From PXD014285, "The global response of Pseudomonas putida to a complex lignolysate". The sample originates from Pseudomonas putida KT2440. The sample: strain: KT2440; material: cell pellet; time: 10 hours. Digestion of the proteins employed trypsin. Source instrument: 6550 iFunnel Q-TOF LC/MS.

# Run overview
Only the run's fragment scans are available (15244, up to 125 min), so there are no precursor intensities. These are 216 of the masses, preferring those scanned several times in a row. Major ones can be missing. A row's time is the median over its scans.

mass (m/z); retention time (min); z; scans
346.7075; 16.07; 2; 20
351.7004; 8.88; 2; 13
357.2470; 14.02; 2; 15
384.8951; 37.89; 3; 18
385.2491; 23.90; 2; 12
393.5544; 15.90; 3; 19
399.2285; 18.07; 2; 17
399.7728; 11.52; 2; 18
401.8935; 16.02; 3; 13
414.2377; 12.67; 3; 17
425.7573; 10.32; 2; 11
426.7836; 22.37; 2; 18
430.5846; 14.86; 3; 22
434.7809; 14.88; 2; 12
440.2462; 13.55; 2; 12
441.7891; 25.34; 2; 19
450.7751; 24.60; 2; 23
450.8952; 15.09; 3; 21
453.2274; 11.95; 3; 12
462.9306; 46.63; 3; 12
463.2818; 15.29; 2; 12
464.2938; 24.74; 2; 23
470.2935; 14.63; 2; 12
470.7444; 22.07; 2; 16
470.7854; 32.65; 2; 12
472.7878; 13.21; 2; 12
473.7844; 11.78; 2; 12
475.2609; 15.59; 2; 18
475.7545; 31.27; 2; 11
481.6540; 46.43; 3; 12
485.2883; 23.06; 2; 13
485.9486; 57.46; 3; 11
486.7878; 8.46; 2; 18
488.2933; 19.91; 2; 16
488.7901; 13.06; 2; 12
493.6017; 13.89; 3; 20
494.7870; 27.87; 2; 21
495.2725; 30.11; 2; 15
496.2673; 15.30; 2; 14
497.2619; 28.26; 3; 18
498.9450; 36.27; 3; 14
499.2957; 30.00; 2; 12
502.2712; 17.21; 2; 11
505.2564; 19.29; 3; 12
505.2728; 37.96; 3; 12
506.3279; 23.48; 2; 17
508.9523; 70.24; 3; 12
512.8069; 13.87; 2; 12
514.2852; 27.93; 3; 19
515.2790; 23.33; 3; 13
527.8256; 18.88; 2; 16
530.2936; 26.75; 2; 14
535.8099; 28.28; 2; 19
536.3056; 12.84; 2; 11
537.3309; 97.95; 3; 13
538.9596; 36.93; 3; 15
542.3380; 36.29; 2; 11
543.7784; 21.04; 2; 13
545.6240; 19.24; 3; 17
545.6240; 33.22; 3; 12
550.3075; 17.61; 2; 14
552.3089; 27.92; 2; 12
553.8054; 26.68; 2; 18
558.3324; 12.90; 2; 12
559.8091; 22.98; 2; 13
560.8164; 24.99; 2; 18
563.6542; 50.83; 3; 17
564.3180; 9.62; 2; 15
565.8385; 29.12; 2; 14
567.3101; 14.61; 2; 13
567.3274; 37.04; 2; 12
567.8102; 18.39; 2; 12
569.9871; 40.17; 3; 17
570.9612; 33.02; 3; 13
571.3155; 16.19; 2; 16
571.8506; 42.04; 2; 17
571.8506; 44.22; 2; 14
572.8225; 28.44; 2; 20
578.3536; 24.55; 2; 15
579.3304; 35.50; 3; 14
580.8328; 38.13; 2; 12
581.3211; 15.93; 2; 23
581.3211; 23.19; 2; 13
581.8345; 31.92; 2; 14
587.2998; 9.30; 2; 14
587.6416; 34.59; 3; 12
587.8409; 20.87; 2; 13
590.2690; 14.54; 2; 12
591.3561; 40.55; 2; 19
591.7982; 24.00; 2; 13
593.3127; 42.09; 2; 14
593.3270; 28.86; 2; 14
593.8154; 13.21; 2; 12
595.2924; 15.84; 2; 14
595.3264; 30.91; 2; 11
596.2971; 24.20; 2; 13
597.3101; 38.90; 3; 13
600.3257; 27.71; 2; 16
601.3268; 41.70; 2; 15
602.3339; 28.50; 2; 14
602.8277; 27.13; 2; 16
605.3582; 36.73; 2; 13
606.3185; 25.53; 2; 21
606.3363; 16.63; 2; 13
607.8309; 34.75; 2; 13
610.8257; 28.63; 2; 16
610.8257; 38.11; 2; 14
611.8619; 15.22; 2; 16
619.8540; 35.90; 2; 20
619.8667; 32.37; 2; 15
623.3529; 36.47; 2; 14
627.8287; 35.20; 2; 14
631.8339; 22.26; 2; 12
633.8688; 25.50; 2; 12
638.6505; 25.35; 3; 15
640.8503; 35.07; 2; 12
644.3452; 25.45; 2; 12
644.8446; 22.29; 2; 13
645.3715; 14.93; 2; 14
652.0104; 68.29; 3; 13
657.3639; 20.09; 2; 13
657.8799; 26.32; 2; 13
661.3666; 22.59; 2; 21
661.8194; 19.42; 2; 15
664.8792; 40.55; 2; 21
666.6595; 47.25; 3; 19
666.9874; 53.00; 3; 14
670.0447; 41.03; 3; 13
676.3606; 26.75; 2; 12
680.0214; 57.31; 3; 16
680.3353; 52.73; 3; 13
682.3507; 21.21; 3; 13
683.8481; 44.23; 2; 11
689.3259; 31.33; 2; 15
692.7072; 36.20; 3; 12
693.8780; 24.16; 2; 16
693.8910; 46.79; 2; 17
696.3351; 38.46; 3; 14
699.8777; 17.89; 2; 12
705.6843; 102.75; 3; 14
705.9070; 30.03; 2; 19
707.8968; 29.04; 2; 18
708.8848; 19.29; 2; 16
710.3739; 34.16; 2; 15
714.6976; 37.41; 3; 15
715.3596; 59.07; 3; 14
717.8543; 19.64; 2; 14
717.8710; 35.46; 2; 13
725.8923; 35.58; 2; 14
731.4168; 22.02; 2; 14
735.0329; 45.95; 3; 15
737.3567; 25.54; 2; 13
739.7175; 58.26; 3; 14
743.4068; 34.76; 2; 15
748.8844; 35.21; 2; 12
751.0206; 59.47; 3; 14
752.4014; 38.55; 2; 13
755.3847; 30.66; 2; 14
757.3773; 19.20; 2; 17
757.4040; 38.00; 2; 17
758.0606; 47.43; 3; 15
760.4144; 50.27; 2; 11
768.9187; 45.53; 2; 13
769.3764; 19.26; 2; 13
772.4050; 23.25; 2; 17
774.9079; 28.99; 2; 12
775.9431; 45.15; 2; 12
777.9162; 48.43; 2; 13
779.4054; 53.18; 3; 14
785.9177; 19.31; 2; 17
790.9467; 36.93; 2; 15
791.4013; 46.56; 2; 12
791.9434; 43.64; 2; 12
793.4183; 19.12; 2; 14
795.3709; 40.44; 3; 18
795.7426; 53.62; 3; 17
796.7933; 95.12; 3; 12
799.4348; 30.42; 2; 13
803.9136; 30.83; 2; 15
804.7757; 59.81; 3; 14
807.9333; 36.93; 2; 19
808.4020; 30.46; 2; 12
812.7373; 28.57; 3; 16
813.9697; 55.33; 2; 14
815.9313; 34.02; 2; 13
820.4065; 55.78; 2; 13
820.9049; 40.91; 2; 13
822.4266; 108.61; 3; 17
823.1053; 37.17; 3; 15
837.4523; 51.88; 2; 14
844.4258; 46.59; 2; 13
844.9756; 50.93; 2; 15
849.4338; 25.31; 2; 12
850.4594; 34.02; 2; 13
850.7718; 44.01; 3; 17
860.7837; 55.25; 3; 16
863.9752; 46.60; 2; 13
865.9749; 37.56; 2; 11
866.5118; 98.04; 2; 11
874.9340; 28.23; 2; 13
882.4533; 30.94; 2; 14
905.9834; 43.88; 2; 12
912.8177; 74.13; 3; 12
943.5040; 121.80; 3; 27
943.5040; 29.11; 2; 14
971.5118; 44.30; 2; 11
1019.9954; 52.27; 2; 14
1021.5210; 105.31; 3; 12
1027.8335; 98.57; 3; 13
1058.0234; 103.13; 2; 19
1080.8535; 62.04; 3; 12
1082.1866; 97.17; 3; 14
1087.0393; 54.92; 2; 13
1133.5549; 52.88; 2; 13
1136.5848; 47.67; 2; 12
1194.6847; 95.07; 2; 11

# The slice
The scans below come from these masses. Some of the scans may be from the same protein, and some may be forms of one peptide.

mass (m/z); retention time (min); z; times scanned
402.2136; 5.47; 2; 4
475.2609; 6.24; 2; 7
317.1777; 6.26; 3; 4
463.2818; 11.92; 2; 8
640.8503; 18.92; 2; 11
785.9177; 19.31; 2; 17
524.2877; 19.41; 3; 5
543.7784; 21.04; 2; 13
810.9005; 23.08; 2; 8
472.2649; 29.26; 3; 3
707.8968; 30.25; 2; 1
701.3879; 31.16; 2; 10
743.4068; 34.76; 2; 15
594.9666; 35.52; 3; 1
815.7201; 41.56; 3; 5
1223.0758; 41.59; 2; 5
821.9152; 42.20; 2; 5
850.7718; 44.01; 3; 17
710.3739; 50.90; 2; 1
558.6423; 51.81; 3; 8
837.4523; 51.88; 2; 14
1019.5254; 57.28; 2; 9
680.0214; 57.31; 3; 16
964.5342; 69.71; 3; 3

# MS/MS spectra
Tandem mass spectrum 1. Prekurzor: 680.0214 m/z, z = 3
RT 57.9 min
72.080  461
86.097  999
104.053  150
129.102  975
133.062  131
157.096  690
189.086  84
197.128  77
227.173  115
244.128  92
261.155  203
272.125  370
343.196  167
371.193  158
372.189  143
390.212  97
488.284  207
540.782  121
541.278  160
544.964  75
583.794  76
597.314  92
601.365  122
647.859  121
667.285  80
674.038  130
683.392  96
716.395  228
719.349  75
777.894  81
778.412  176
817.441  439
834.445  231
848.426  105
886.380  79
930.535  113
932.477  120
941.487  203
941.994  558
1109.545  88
Proposed peptides:
- GVDVLEMHNLLTDIVQNK | almost certain
Protein: Arginine deiminase (arcA, Q88P52)
Ion assignments: [(261.155, "y2"), (488.284, "y4"), (601.365, "y5"), (716.395, "y6"), (817.441, "y7"), (930.535, "y8"), (647.859, "y11²⁺"), (777.894, "y13²⁺"), (834.445, "y14²⁺"), (941.487, "y16²⁺"), (157.096, "b2"), (272.125, "b3"), (371.193, "b4"), (719.349, "b13²⁺"), (372.189, "y3-NH3"), (932.477, "y16-H2O²⁺"), (129.102, "a2"), (244.128, "a3"), (343.196, "a4"), (227.173, "internal LL"), (72.080, "immonium V"), (86.097, "immonium L/I"), (104.053, "immonium M")]

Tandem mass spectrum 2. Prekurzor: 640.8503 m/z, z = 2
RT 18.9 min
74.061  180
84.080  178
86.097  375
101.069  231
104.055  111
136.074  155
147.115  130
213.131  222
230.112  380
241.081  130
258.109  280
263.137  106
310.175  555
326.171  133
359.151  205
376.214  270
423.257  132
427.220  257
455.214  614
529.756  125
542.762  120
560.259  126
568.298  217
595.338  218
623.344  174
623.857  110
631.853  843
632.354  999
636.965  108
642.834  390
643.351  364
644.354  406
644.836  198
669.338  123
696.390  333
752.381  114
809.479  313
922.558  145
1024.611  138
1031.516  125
Proposed peptides:
- QETLLTTAIYK | almost certain
Protein: Arginine deiminase (arcA, Q88P52)
Ion assignments: [(147.115, "y1"), (310.175, "y2"), (423.257, "y3"), (595.338, "y5"), (696.390, "y6"), (809.479, "y7"), (922.558, "y8"), (258.109, "b2"), (359.151, "b3"), (241.081, "b2-NH3"), (455.214, "b4-NH3"), (568.298, "b5-NH3"), (669.338, "b6-NH3"), (101.069, "a1"), (230.112, "a2"), (631.853, "parent-H2O²⁺"), (632.354, "parent-NH3²⁺"), (74.061, "immonium T"), (84.080, "immonium K-NH3"), (86.097, "immonium L/I"), (136.074, "immonium Y")]

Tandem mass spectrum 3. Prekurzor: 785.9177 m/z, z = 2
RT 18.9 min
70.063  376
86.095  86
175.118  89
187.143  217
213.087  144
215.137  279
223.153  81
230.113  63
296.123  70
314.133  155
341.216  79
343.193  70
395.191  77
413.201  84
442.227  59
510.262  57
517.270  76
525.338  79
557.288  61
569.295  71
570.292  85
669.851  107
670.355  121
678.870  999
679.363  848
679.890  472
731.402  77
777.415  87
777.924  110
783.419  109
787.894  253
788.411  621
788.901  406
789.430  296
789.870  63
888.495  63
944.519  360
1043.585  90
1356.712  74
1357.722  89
Proposed peptides:
- ITPDTVGVGLTNEVR | almost certain
Protein: Arginine deiminase (arcA, Q88P52)
Ion assignments: [(175.118, "y1"), (517.270, "y4"), (731.402, "y6"), (788.411, "y7"), (944.519, "y9"), (1043.585, "y10"), (1356.712, "y13"), (678.870, "y13²⁺"), (215.137, "b2"), (783.419, "b8"), (669.851, "y13-H2O²⁺"), (670.355, "y13-NH3²⁺"), (510.262, "b5-H2O"), (187.143, "a2"), (777.415, "parent-NH3²⁺"), (213.087, "internal PD"), (296.123, "internal TPD-H2O"), (314.133, "internal TPD"), (413.201, "internal PDTV"), (70.063, "immonium P"), (86.095, "immonium L/I"), (1357.722, "y13 13C")]

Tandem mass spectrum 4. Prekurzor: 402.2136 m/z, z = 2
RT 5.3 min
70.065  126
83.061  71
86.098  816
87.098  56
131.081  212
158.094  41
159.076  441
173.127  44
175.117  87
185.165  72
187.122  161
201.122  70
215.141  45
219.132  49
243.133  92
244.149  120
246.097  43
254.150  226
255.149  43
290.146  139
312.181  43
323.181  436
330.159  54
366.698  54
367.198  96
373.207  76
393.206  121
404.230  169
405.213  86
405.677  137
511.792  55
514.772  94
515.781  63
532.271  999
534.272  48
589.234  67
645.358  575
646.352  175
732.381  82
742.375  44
Proposed peptides:
- ASIEIDR | about even
Protein: Large ribosomal subunit protein bL20 (rplT, Q88K24), if the peptide is right
Ion assignments: [(175.117, "y1"), (290.146, "y2"), (532.271, "y4"), (645.358, "y5"), (323.181, "y5²⁺"), (732.381, "y6"), (366.698, "y6²⁺"), (159.076, "b2"), (158.094, "y1-NH3"), (254.150, "b3-H2O"), (131.081, "a2"), (393.206, "parent-H2O²⁺"), (173.127, "internal SI-CO"), (201.122, "internal SI"), (243.133, "internal IE"), (86.098, "immonium L/I")]

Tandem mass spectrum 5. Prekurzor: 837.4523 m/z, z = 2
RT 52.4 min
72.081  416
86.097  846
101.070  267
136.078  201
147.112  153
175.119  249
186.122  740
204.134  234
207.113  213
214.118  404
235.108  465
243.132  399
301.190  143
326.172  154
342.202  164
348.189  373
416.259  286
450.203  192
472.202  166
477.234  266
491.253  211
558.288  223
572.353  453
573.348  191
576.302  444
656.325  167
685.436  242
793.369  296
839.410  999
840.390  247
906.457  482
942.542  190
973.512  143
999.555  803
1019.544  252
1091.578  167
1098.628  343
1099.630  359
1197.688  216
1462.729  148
Proposed peptides:
- SFIEVVGEQLGVQLR | highly likely
Protein: Arginine deiminase (arcA, Q88P52)
Ion assignments: [(175.119, "y1"), (416.259, "y3"), (572.353, "y5"), (685.436, "y6"), (942.542, "y8"), (999.555, "y9"), (1098.628, "y10"), (1197.688, "y11"), (235.108, "b2"), (348.189, "b3"), (477.234, "b4"), (576.302, "b5"), (558.288, "b5-H2O"), (207.113, "a2"), (243.132, "internal IE"), (342.202, "internal IEV"), (72.081, "immonium V"), (86.097, "immonium L/I"), (101.070, "immonium Q"), (1099.630, "y10 13C")]

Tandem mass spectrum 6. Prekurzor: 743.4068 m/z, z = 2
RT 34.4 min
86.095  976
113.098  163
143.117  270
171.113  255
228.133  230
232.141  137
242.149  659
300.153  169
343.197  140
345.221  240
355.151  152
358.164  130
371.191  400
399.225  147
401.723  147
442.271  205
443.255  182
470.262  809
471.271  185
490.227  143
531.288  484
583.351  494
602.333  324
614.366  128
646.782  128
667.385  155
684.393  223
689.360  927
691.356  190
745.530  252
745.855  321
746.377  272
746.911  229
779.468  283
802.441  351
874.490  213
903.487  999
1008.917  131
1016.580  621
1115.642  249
Proposed peptides:
- AGIEVITISAGELGR | almost certain
Protein: Arginine deiminase (arcA, Q88P52)
Ion assignments: [(232.141, "y2"), (345.221, "y3"), (531.288, "y5"), (602.333, "y6"), (689.360, "y7"), (802.441, "y8"), (401.723, "y8²⁺"), (903.487, "y9"), (1016.580, "y10"), (1115.642, "y11"), (242.149, "b3"), (371.191, "b4"), (470.262, "b5"), (583.351, "b6"), (684.393, "b7"), (779.468, "b8-H2O"), (343.197, "a4"), (143.117, "internal GI-CO"), (171.113, "internal GI"), (300.153, "internal GIE"), (399.225, "internal GIEV"), (86.095, "immonium L/I")]

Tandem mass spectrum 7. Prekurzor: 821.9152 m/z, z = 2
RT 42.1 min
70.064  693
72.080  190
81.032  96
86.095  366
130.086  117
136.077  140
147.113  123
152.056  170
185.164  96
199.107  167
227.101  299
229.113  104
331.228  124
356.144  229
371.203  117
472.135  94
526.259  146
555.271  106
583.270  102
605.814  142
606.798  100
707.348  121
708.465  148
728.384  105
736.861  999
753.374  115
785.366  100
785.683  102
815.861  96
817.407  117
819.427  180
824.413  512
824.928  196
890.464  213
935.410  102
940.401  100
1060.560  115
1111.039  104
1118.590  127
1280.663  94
Proposed peptides:
- GLPEEGGIALADEMLK | highly likely
Protein: Omega-amino acid--pyruvate aminotransferase (PP_0596, Q88Q98)
Ion assignments: [(147.113, "y1"), (819.427, "y7"), (890.464, "y8"), (1060.560, "y10"), (736.861, "y14²⁺"), (583.270, "b6"), (753.374, "b8"), (824.413, "b9"), (130.086, "y1-NH3"), (199.107, "internal PE-CO"), (227.101, "internal PE"), (356.144, "internal PEE"), (70.064, "immonium P"), (86.095, "immonium L/I")]

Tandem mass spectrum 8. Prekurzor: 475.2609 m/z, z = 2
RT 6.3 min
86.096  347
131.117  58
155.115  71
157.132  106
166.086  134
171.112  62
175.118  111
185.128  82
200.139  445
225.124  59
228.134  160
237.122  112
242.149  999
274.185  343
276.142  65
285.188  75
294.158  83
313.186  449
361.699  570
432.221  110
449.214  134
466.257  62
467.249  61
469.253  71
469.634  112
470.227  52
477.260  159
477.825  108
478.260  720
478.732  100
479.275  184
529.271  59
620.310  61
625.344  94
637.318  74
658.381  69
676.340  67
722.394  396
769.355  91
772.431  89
Proposed peptides:
- NLPHVDVR | highly likely
Protein: Large ribosomal subunit protein uL4 (rplD, Q88QN4)
Ion assignments: [(175.118, "y1"), (274.185, "y2"), (625.344, "y5"), (722.394, "y6"), (361.699, "y6²⁺"), (228.134, "b2"), (676.340, "b6"), (200.139, "a2"), (466.257, "parent-H2O²⁺"), (449.214, "internal PHVD"), (86.096, "immonium L/I")]

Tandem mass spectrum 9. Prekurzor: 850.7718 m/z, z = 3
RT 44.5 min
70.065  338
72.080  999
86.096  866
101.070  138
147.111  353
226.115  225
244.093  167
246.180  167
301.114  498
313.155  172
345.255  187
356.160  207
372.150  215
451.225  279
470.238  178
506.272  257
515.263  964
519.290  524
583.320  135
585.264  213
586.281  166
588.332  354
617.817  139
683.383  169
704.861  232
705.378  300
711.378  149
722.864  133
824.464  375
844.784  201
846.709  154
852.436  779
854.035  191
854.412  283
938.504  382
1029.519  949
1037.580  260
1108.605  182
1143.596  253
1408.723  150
Proposed peptides:
- HLAEFLIGGVAGQDLPQSEGADVVK | almost certain
Protein: Arginine deiminase (arcA, Q88P52)
Ion assignments: [(147.111, "y1"), (246.180, "y2"), (345.255, "y3"), (588.332, "y6"), (1029.519, "y10"), (515.263, "y10²⁺"), (451.225, "b4"), (226.115, "b4²⁺"), (711.378, "b6"), (824.464, "b7"), (938.504, "b9"), (1037.580, "b10"), (519.290, "b10²⁺"), (1108.605, "b11"), (583.320, "b12²⁺"), (1408.723, "b14"), (704.861, "b14²⁺"), (683.383, "a6"), (844.784, "parent-H2O³⁺"), (244.093, "internal QD"), (301.114, "internal GQD"), (372.150, "internal AGQD"), (70.065, "immonium P"), (72.080, "immonium V"), (86.096, "immonium L/I"), (101.070, "immonium Q")]

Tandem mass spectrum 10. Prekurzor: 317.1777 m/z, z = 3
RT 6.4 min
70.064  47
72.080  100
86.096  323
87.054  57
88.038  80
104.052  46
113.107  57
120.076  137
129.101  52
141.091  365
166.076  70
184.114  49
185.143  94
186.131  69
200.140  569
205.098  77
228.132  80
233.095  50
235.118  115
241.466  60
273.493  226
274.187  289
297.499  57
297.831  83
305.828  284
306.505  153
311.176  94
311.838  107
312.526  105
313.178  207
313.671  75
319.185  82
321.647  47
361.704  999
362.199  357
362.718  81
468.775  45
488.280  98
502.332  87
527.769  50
Same neutral mass as scan 8, in a different charge state and at about the same time. Shared peaks include scan 8's b2, y2 and y6²⁺.
Proposed peptides:
- NLPHVDVR | highly likely
Protein: Large ribosomal subunit protein uL4 (rplD, Q88QN4)
Ion assignments: [(274.187, "y2"), (488.280, "y4"), (313.178, "y5²⁺"), (361.704, "y6²⁺"), (228.132, "b2"), (87.054, "a1"), (200.140, "a2"), (311.176, "parent-H2O³⁺"), (235.118, "internal PH"), (70.064, "immonium P"), (72.080, "immonium V"), (86.096, "immonium L/I"), (88.038, "immonium D")]

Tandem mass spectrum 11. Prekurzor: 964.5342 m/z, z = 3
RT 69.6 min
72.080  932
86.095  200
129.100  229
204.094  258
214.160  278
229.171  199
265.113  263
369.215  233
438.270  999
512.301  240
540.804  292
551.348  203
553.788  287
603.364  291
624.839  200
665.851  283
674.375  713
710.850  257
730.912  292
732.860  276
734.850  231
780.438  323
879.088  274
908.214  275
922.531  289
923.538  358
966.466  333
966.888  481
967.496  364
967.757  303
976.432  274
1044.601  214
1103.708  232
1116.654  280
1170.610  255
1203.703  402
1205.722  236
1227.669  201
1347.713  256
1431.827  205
Proposed peptides:
- LIELHDASNIAAVIVEPLAGSAGVLPPPK | highly likely
Protein: Omega-amino acid--pyruvate aminotransferase (PP_0596, Q88Q98)
Ion assignments: [(438.270, "y4"), (551.348, "y5"), (922.531, "y10"), (1203.703, "y13"), (1431.827, "y15"), (553.788, "b10²⁺"), (624.839, "b12²⁺"), (1347.713, "b13"), (674.375, "b13²⁺"), (730.912, "b14²⁺"), (780.438, "b15²⁺"), (1227.669, "b25²⁺"), (129.100, "y1-H2O"), (665.851, "b13-NH3²⁺"), (72.080, "immonium V"), (86.095, "immonium L/I")]

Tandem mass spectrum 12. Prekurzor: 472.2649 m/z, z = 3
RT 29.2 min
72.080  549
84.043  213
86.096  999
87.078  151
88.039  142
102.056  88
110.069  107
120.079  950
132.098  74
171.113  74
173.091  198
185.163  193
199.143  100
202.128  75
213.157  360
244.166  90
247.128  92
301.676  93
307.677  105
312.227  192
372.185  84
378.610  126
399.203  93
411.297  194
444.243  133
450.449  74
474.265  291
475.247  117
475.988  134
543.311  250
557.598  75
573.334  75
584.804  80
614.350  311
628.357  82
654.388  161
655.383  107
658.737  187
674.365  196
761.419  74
Proposed peptides:
- LVVVQDFAVEAPK | almost certain
Protein: Large ribosomal subunit protein uL4 (rplD, Q88QN4)
Ion assignments: [(244.166, "y2"), (444.243, "y4"), (543.311, "y5"), (614.350, "y6"), (307.677, "y6²⁺"), (761.419, "y7"), (213.157, "b2"), (312.227, "b3"), (411.297, "b4"), (654.388, "b6"), (185.163, "a2"), (171.113, "internal AV"), (199.143, "internal VV"), (72.080, "immonium V"), (84.043, "immonium E-H2O"), (86.096, "immonium L/I"), (88.039, "immonium D"), (102.056, "immonium E"), (120.079, "immonium F")]

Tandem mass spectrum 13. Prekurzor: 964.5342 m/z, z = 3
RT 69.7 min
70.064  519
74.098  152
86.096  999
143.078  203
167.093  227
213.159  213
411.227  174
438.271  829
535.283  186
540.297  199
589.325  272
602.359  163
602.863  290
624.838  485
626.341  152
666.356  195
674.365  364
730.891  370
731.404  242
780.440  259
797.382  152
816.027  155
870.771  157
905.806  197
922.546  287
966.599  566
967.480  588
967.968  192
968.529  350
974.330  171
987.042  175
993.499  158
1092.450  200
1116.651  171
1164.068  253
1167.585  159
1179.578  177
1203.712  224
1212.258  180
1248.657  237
Same precursor as scan 11 and at about the same time. The peaks in common include that scan's b12²⁺, b13²⁺, b15²⁺, y4, y10 and y13.
Proposed peptides:
- LIELHDASNIAAVIVEPLAGSAGVLPPPK | highly likely
Protein: Omega-amino acid--pyruvate aminotransferase (PP_0596, Q88Q98)
Ion assignments: [(438.271, "y4"), (922.546, "y10"), (1203.712, "y13"), (602.359, "y13²⁺"), (993.499, "b9"), (1248.657, "b12"), (624.838, "b12²⁺"), (674.365, "b13²⁺"), (780.440, "b15²⁺"), (213.159, "internal VI"), (70.064, "immonium P"), (86.096, "immonium L/I")]

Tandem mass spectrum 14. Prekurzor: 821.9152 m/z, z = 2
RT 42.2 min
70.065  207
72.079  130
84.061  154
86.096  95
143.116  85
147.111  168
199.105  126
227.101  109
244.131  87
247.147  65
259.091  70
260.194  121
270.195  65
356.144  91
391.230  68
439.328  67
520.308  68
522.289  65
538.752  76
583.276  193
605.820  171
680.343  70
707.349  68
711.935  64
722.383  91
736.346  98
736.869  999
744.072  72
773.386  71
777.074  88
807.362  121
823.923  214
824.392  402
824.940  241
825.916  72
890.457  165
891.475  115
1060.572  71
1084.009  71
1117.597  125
Same precursor as scan 7 and at about the same time. Shared peaks include that scan's b6, y1, y8, y10 and y14²⁺.
Proposed peptides:
- GLPEEGGIALADEMLK | highly likely
Protein: Omega-amino acid--pyruvate aminotransferase (PP_0596, Q88Q98)
Ion assignments: [(147.111, "y1"), (260.194, "y2"), (391.230, "y3"), (890.457, "y8"), (1060.572, "y10"), (1117.597, "y11"), (736.869, "y14²⁺"), (583.276, "b6"), (143.116, "a2"), (199.105, "internal PE-CO"), (227.101, "internal PE"), (259.091, "internal EE"), (356.144, "internal PEE"), (70.065, "immonium P"), (86.096, "immonium L/I")]

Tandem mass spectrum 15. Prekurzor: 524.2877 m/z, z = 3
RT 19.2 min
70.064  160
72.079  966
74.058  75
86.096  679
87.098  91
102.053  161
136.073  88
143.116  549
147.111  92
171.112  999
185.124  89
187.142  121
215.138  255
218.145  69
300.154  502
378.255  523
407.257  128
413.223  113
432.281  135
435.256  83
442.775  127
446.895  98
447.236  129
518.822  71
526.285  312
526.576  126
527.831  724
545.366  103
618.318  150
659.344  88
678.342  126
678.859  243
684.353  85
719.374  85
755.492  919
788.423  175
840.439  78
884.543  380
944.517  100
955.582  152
The same neutral mass as scan 3, at another charge and at about the same time. Recurring here: scan 3's b2, y7, y9 and y13²⁺.
Proposed peptides:
- ITPDTVGVGLTNEVR | highly likely
Protein: Arginine deiminase (arcA, Q88P52)
Ion assignments: [(618.318, "y5"), (788.423, "y7"), (944.517, "y9"), (678.859, "y13²⁺"), (215.138, "b2"), (684.353, "b7"), (840.439, "b9"), (187.142, "a2"), (70.064, "immonium P"), (72.079, "immonium V"), (86.096, "immonium L/I"), (102.053, "immonium E"), (87.098, "immonium L/I 13C")]

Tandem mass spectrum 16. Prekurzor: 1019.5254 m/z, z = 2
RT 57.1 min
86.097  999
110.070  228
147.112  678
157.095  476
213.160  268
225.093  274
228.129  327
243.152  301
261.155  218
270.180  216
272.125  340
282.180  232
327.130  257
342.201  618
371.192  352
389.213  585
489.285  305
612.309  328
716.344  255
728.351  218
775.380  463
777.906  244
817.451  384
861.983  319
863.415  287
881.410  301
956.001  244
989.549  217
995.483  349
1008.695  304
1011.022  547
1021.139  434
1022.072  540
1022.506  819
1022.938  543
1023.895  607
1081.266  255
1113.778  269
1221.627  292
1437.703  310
The same neutral mass as scan 1, at another charge. Shared peaks include that scan's b2, b3, b4, y2, y7 and y13²⁺.
Proposed peptides:
- GVDVLEMHNLLTDIVQNK | almost certain
Protein: Arginine deiminase (arcA, Q88P52)
Ion assignments: [(147.112, "y1"), (261.155, "y2"), (389.213, "y3"), (817.451, "y7"), (777.906, "y13²⁺"), (157.095, "b2"), (272.125, "b3"), (371.192, "b4"), (881.410, "b8"), (1221.627, "b11"), (1437.703, "b13"), (863.415, "b8-H2O"), (1011.022, "parent-NH3²⁺"), (213.160, "internal VL"), (342.201, "internal VLE"), (86.097, "immonium L/I"), (110.070, "immonium H")]

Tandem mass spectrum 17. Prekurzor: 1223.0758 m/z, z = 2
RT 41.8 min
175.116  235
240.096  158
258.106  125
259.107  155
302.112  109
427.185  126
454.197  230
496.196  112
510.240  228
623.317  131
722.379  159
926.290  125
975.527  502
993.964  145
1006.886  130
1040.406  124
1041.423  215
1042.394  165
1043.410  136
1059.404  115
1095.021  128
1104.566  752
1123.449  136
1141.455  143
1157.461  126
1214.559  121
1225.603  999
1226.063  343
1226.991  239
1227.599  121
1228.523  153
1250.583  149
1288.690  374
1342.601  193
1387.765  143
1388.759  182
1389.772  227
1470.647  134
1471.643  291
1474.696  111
Proposed peptides:
- EQWDDGNNVVAIEPGVVIGYDR | about even
- EQWDDGNNVVALEPGVVIGYDR | about even
Protein: Arginine deiminase (arcA, Q88P52)
Ion assignments for the leading candidate: [(175.116, "y1"), (510.240, "y4"), (623.317, "y5"), (722.379, "y6"), (975.527, "y9"), (1104.566, "y10"), (1288.690, "y12"), (1387.765, "y13"), (258.106, "b2"), (1228.523, "b11"), (1470.647, "b13"), (240.096, "b2-H2O"), (1040.406, "b9-H2O"), (1214.559, "parent-NH3²⁺"), (1388.759, "y13 13C"), (1389.772, "y13 13C2")]

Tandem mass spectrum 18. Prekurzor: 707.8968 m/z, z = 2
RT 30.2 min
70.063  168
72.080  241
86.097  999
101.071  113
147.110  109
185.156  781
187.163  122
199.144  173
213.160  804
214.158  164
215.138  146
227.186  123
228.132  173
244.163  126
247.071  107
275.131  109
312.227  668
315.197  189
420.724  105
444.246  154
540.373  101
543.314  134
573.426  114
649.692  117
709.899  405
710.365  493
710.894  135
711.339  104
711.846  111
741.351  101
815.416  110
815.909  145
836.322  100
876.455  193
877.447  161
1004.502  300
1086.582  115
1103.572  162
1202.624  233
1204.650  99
The same neutral mass as scan 12, at another charge. Shared peaks include scan 12's b2, b3, y2, y4 and y5.
Proposed peptides:
- LVVVQDFAVEAPK | almost certain
Protein: Large ribosomal subunit protein uL4 (rplD, Q88QN4)
Ion assignments: [(147.110, "y1"), (244.163, "y2"), (315.197, "y3"), (444.246, "y4"), (543.314, "y5"), (876.455, "y8"), (1004.502, "y9"), (1103.572, "y10"), (1202.624, "y11"), (213.160, "b2"), (312.227, "b3"), (199.144, "internal VV"), (228.132, "internal VQ"), (70.063, "immonium P"), (72.080, "immonium V"), (86.097, "immonium L/I"), (101.071, "immonium Q")]

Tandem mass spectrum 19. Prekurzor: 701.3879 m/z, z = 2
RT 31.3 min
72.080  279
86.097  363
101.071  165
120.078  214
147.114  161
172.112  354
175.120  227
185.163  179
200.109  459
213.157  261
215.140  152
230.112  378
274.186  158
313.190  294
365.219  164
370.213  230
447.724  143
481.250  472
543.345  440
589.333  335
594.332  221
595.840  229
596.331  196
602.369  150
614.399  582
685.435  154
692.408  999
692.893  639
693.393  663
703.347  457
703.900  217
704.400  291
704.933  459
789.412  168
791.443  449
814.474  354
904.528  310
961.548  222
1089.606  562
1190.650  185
Proposed peptides:
- QAIGQLAQNLFAK | almost certain
Protein: Arginine deiminase (arcA, Q88P52)
Ion assignments: [(147.114, "y1"), (365.219, "y3"), (791.443, "y7"), (904.528, "y8"), (1089.606, "y10"), (313.190, "b3"), (370.213, "b4"), (481.250, "b5-NH3"), (594.332, "b6-NH3"), (101.071, "a1"), (692.893, "parent-NH3²⁺"), (86.097, "immonium L/I"), (120.078, "immonium F"), (693.393, "parent-NH3²⁺ 13C")]
Probably co-isolated: VLTQFEAAGLVVR (2+, m/z 701.90): y1 175.120, b5 589.333, y6 614.399, y7 685.435, b7 789.412, y9 961.548, y11 1190.650

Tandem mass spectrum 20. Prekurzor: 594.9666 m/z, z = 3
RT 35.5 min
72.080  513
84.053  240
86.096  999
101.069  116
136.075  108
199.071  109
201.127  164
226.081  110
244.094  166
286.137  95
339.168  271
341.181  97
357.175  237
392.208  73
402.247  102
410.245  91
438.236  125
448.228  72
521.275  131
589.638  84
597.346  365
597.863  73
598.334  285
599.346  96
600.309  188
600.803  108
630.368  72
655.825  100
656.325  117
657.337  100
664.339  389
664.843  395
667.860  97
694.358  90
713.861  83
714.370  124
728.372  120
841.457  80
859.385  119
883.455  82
Proposed peptides:
- ENLVQSAAELAPHFEK | almost certain
Protein: Omega-amino acid--pyruvate aminotransferase (PP_0596, Q88Q98)
Ion assignments: [(657.337, "y5"), (728.372, "y6"), (841.457, "y7"), (521.275, "y9²⁺"), (600.309, "y11²⁺"), (664.339, "y12²⁺"), (713.861, "y13²⁺"), (244.094, "b2"), (357.175, "b3"), (655.825, "y12-NH3²⁺"), (226.081, "b2-H2O"), (339.168, "b3-H2O"), (438.236, "b4-H2O"), (72.080, "immonium V"), (86.096, "immonium L/I"), (656.325, "y12-NH3²⁺ 13C"), (664.843, "y12²⁺ 13C")]

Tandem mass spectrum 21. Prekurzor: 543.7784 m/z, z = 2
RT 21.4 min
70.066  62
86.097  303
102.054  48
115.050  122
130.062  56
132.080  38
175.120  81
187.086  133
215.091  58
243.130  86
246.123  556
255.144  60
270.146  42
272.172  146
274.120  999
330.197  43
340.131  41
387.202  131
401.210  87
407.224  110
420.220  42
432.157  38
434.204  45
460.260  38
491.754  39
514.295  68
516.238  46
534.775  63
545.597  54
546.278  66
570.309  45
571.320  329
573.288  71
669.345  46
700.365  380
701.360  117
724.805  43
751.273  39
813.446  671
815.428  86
Proposed peptides:
- SWLEGLEPR | almost certain
Protein: Arginine deiminase (arcA, Q88P52)
Ion assignments: [(175.120, "y1"), (272.172, "y2"), (401.210, "y3"), (514.295, "y4"), (571.320, "y5"), (700.365, "y6"), (813.446, "y7"), (407.224, "y7²⁺"), (274.120, "b2"), (387.202, "b3"), (516.238, "b4"), (255.144, "y2-NH3"), (491.754, "y8-NH3²⁺"), (246.123, "a2"), (534.775, "parent-H2O²⁺"), (70.066, "immonium P"), (86.097, "immonium L/I"), (102.054, "immonium E")]

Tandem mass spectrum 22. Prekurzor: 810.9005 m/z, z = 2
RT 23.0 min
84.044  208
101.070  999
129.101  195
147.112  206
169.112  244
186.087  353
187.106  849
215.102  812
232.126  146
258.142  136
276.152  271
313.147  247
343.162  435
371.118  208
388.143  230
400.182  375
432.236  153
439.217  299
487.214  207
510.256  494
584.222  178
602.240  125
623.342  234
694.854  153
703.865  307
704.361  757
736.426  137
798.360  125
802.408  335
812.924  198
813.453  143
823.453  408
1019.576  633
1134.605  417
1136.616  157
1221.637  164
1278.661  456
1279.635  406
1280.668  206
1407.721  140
Proposed peptides:
- DVQGSDPVSLIAYEK | almost certain
Protein: Large ribosomal subunit protein uL4 (rplD, Q88QN4)
Ion assignments: [(147.112, "y1"), (276.152, "y2"), (439.217, "y3"), (510.256, "y4"), (623.342, "y5"), (736.426, "y6"), (823.453, "y7"), (1019.576, "y9"), (1134.605, "y10"), (1221.637, "y11"), (1278.661, "y12"), (703.865, "y13²⁺"), (215.102, "b2"), (343.162, "b3"), (400.182, "b4"), (487.214, "b5"), (602.240, "b6"), (798.360, "b8"), (129.101, "y1-H2O"), (258.142, "y2-H2O"), (694.854, "y13-H2O²⁺"), (584.222, "b6-H2O"), (187.106, "a2"), (802.408, "parent-NH3²⁺"), (186.087, "internal QG"), (388.143, "internal QGSD"), (84.044, "immonium E-H2O"), (101.070, "immonium Q")]

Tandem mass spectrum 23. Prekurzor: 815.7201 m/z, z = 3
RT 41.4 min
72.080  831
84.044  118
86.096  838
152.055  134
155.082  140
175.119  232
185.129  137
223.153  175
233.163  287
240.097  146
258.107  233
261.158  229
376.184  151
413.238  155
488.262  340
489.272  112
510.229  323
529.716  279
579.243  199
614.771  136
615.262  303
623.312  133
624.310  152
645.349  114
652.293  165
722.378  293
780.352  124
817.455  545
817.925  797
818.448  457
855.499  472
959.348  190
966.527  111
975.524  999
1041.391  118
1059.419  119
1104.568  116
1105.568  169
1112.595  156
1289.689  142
Proposed peptides:
- EQWDDGNNVVAIEPGVVIGYDR | about even
- EQWDDGNNVVALEPGVVIGYDR | about even
Protein: Arginine deiminase (arcA, Q88P52)
Ion assignments for the leading candidate: [(175.119, "y1"), (510.229, "y4"), (623.312, "y5"), (722.378, "y6"), (975.524, "y9"), (488.262, "y9²⁺"), (1104.568, "y10"), (258.107, "b2"), (959.348, "b8"), (240.097, "b2-H2O"), (1041.391, "b9-NH3"), (155.082, "internal PG"), (185.129, "internal AI"), (413.238, "internal VAIE"), (72.080, "immonium V"), (84.044, "immonium E-H2O"), (86.096, "immonium L/I")]

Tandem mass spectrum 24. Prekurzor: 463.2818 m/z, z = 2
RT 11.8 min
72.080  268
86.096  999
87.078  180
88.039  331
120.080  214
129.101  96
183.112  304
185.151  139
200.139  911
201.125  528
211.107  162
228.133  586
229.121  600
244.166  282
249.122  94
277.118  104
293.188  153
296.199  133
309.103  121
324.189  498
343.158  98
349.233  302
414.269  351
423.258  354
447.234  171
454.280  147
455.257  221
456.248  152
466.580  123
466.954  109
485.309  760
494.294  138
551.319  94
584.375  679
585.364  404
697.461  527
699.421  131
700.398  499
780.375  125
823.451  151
Proposed peptides:
- EVIVAGLPK | highly likely
Protein: Arginine deiminase (arcA, Q88P52)
Ion assignments: [(244.166, "y2"), (414.269, "y4"), (485.309, "y5"), (584.375, "y6"), (697.461, "y7"), (349.233, "y7²⁺"), (229.121, "b2"), (129.101, "y1-H2O"), (211.107, "b2-H2O"), (324.189, "b3-H2O"), (423.258, "b4-H2O"), (494.294, "b5-H2O"), (551.319, "b6-H2O"), (201.125, "a2"), (454.280, "parent-H2O²⁺"), (228.133, "internal VAG"), (72.080, "immonium V"), (86.096, "immonium L/I")]

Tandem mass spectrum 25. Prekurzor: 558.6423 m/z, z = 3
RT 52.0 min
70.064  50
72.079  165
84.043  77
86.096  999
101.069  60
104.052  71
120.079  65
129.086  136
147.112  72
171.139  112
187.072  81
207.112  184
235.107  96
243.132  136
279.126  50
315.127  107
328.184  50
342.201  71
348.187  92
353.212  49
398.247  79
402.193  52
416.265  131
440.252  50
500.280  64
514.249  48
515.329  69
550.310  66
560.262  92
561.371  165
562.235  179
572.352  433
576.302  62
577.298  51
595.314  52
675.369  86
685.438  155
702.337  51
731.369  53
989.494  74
Same neutral mass as scan 5, at another charge and at about the same time. Shared peaks include scan 5's b2, b3, b5, y3, y5 and y6.
Proposed peptides:
- SFIEVVGEQLGVQLR | almost certain
Protein: Arginine deiminase (arcA, Q88P52)
Ion assignments: [(416.265, "y3"), (515.329, "y4"), (572.352, "y5"), (685.438, "y6"), (500.280, "y9²⁺"), (235.107, "b2"), (348.187, "b3"), (576.302, "b5"), (675.369, "b6"), (989.494, "b9"), (207.112, "a2"), (187.072, "internal GE"), (243.132, "internal IE"), (315.127, "internal GEQ"), (328.184, "internal EVV"), (342.201, "internal IEV"), (72.079, "immonium V"), (86.096, "immonium L/I"), (120.079, "immonium F")]

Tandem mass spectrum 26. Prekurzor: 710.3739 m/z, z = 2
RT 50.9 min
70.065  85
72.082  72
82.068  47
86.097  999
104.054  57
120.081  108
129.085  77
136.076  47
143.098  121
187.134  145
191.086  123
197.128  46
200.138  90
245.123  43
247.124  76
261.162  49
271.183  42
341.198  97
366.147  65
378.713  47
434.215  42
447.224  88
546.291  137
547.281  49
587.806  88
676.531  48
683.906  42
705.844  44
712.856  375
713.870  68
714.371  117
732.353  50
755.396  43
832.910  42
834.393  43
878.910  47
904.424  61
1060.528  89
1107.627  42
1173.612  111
Proposed peptides:
- LFDAVGETLNLID | highly likely
Protein: Omega-amino acid--pyruvate aminotransferase (PP_0596, Q88Q98)
Ion assignments: [(247.124, "y2"), (261.162, "b2"), (447.224, "b4"), (546.291, "b5"), (732.353, "b7"), (1060.528, "b10"), (1173.612, "b11"), (72.082, "immonium V"), (86.097, "immonium L/I"), (120.081, "immonium F")]

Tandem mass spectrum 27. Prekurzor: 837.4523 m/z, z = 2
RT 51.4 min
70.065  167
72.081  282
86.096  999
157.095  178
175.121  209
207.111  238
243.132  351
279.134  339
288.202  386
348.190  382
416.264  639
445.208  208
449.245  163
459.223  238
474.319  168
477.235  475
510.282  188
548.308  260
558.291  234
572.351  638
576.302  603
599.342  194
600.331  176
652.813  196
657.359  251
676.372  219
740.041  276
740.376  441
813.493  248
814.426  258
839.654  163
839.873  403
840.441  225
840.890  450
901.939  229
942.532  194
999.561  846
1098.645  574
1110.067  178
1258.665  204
Same precursor as scan 5. Recurring here: scan 5's b4, b5, y1, y3, y5, y8, y9 and y10.
Proposed peptides:
- SFIEVVGEQLGVQLR | highly likely
Protein: Arginine deiminase (arcA, Q88P52)
Ion assignments: [(175.121, "y1"), (288.202, "y2"), (416.264, "y3"), (572.351, "y5"), (813.493, "y7"), (942.532, "y8"), (999.561, "y9"), (1098.645, "y10"), (599.342, "y11²⁺"), (348.190, "b3"), (477.235, "b4"), (576.302, "b5"), (1258.665, "b12"), (459.223, "b4-H2O"), (558.291, "b5-H2O"), (657.359, "b6-H2O"), (207.111, "a2"), (548.308, "a5"), (243.132, "internal IE"), (72.081, "immonium V"), (86.096, "immonium L/I")]

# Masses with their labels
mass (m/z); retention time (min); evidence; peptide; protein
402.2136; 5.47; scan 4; ASIEIDR (uncertain); rplT, if the peptide is right
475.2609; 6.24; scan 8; NLPHVDVR; rplD
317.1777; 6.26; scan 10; NLPHVDVR; rplD
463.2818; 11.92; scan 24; EVIVAGLPK; arcA
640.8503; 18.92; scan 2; QETLLTTAIYK; arcA
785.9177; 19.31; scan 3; ITPDTVGVGLTNEVR; arcA
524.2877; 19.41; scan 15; ITPDTVGVGLTNEVR; arcA
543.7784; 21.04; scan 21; SWLEGLEPR; arcA
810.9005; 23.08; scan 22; DVQGSDPVSLIAYEK; rplD
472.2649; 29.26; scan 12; LVVVQDFAVEAPK; rplD
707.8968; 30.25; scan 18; LVVVQDFAVEAPK; rplD
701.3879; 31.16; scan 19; QAIGQLAQNLFAK; arcA
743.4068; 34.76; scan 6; AGIEVITISAGELGR; arcA
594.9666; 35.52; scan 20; ENLVQSAAELAPHFEK; Omega-amino acid--pyruvate aminotransferase (Q88Q98)
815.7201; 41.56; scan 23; EQWDDGNNVVAIEPGVVIGYDR (I or L uncertain); arcA
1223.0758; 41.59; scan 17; EQWDDGNNVVAIEPGVVIGYDR (I or L uncertain); arcA
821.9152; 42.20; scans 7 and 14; GLPEEGGIALADEMLK; Omega-amino acid--pyruvate aminotransferase (Q88Q98)
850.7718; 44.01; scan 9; HLAEFLIGGVAGQDLPQSEGADVVK; arcA
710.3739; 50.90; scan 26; LFDAVGETLNLID; Omega-amino acid--pyruvate aminotransferase (Q88Q98)
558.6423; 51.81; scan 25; SFIEVVGEQLGVQLR; arcA
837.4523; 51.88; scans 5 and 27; SFIEVVGEQLGVQLR; arcA
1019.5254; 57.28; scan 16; GVDVLEMHNLLTDIVQNK; arcA
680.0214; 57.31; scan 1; GVDVLEMHNLLTDIVQNK; arcA
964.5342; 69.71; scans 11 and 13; LIELHDASNIAAVIVEPLAGSAGVLPPPK; Omega-amino acid--pyruvate aminotransferase (Q88Q98)

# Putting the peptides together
- Scans 1, 2, 3, 5, 6, 9, 15, 16, 17, 19, 21, 23, 24, 25 and 27: 10 peptides of Arginine deiminase (arcA, Q88P52). These scans cover residues 66-83, 94-142, 187-197, 247-259, 264-272, 324-338, 352-373 and 384-398 of its 417 residues.
- Scans 7, 11, 13, 14, 20 and 26: 4 peptides of Omega-amino acid--pyruvate aminotransferase (PP_0596, Q88Q98). These scans cover residues 195-239, 348-363 and 436-448 of its 448 residues.
- Scans 8, 10, 12, 18 and 22: 3 peptides of Large ribosomal subunit protein uL4 (rplD, Q88QN4). These scans cover residues 117-129 and 162-184 of its 200 residues.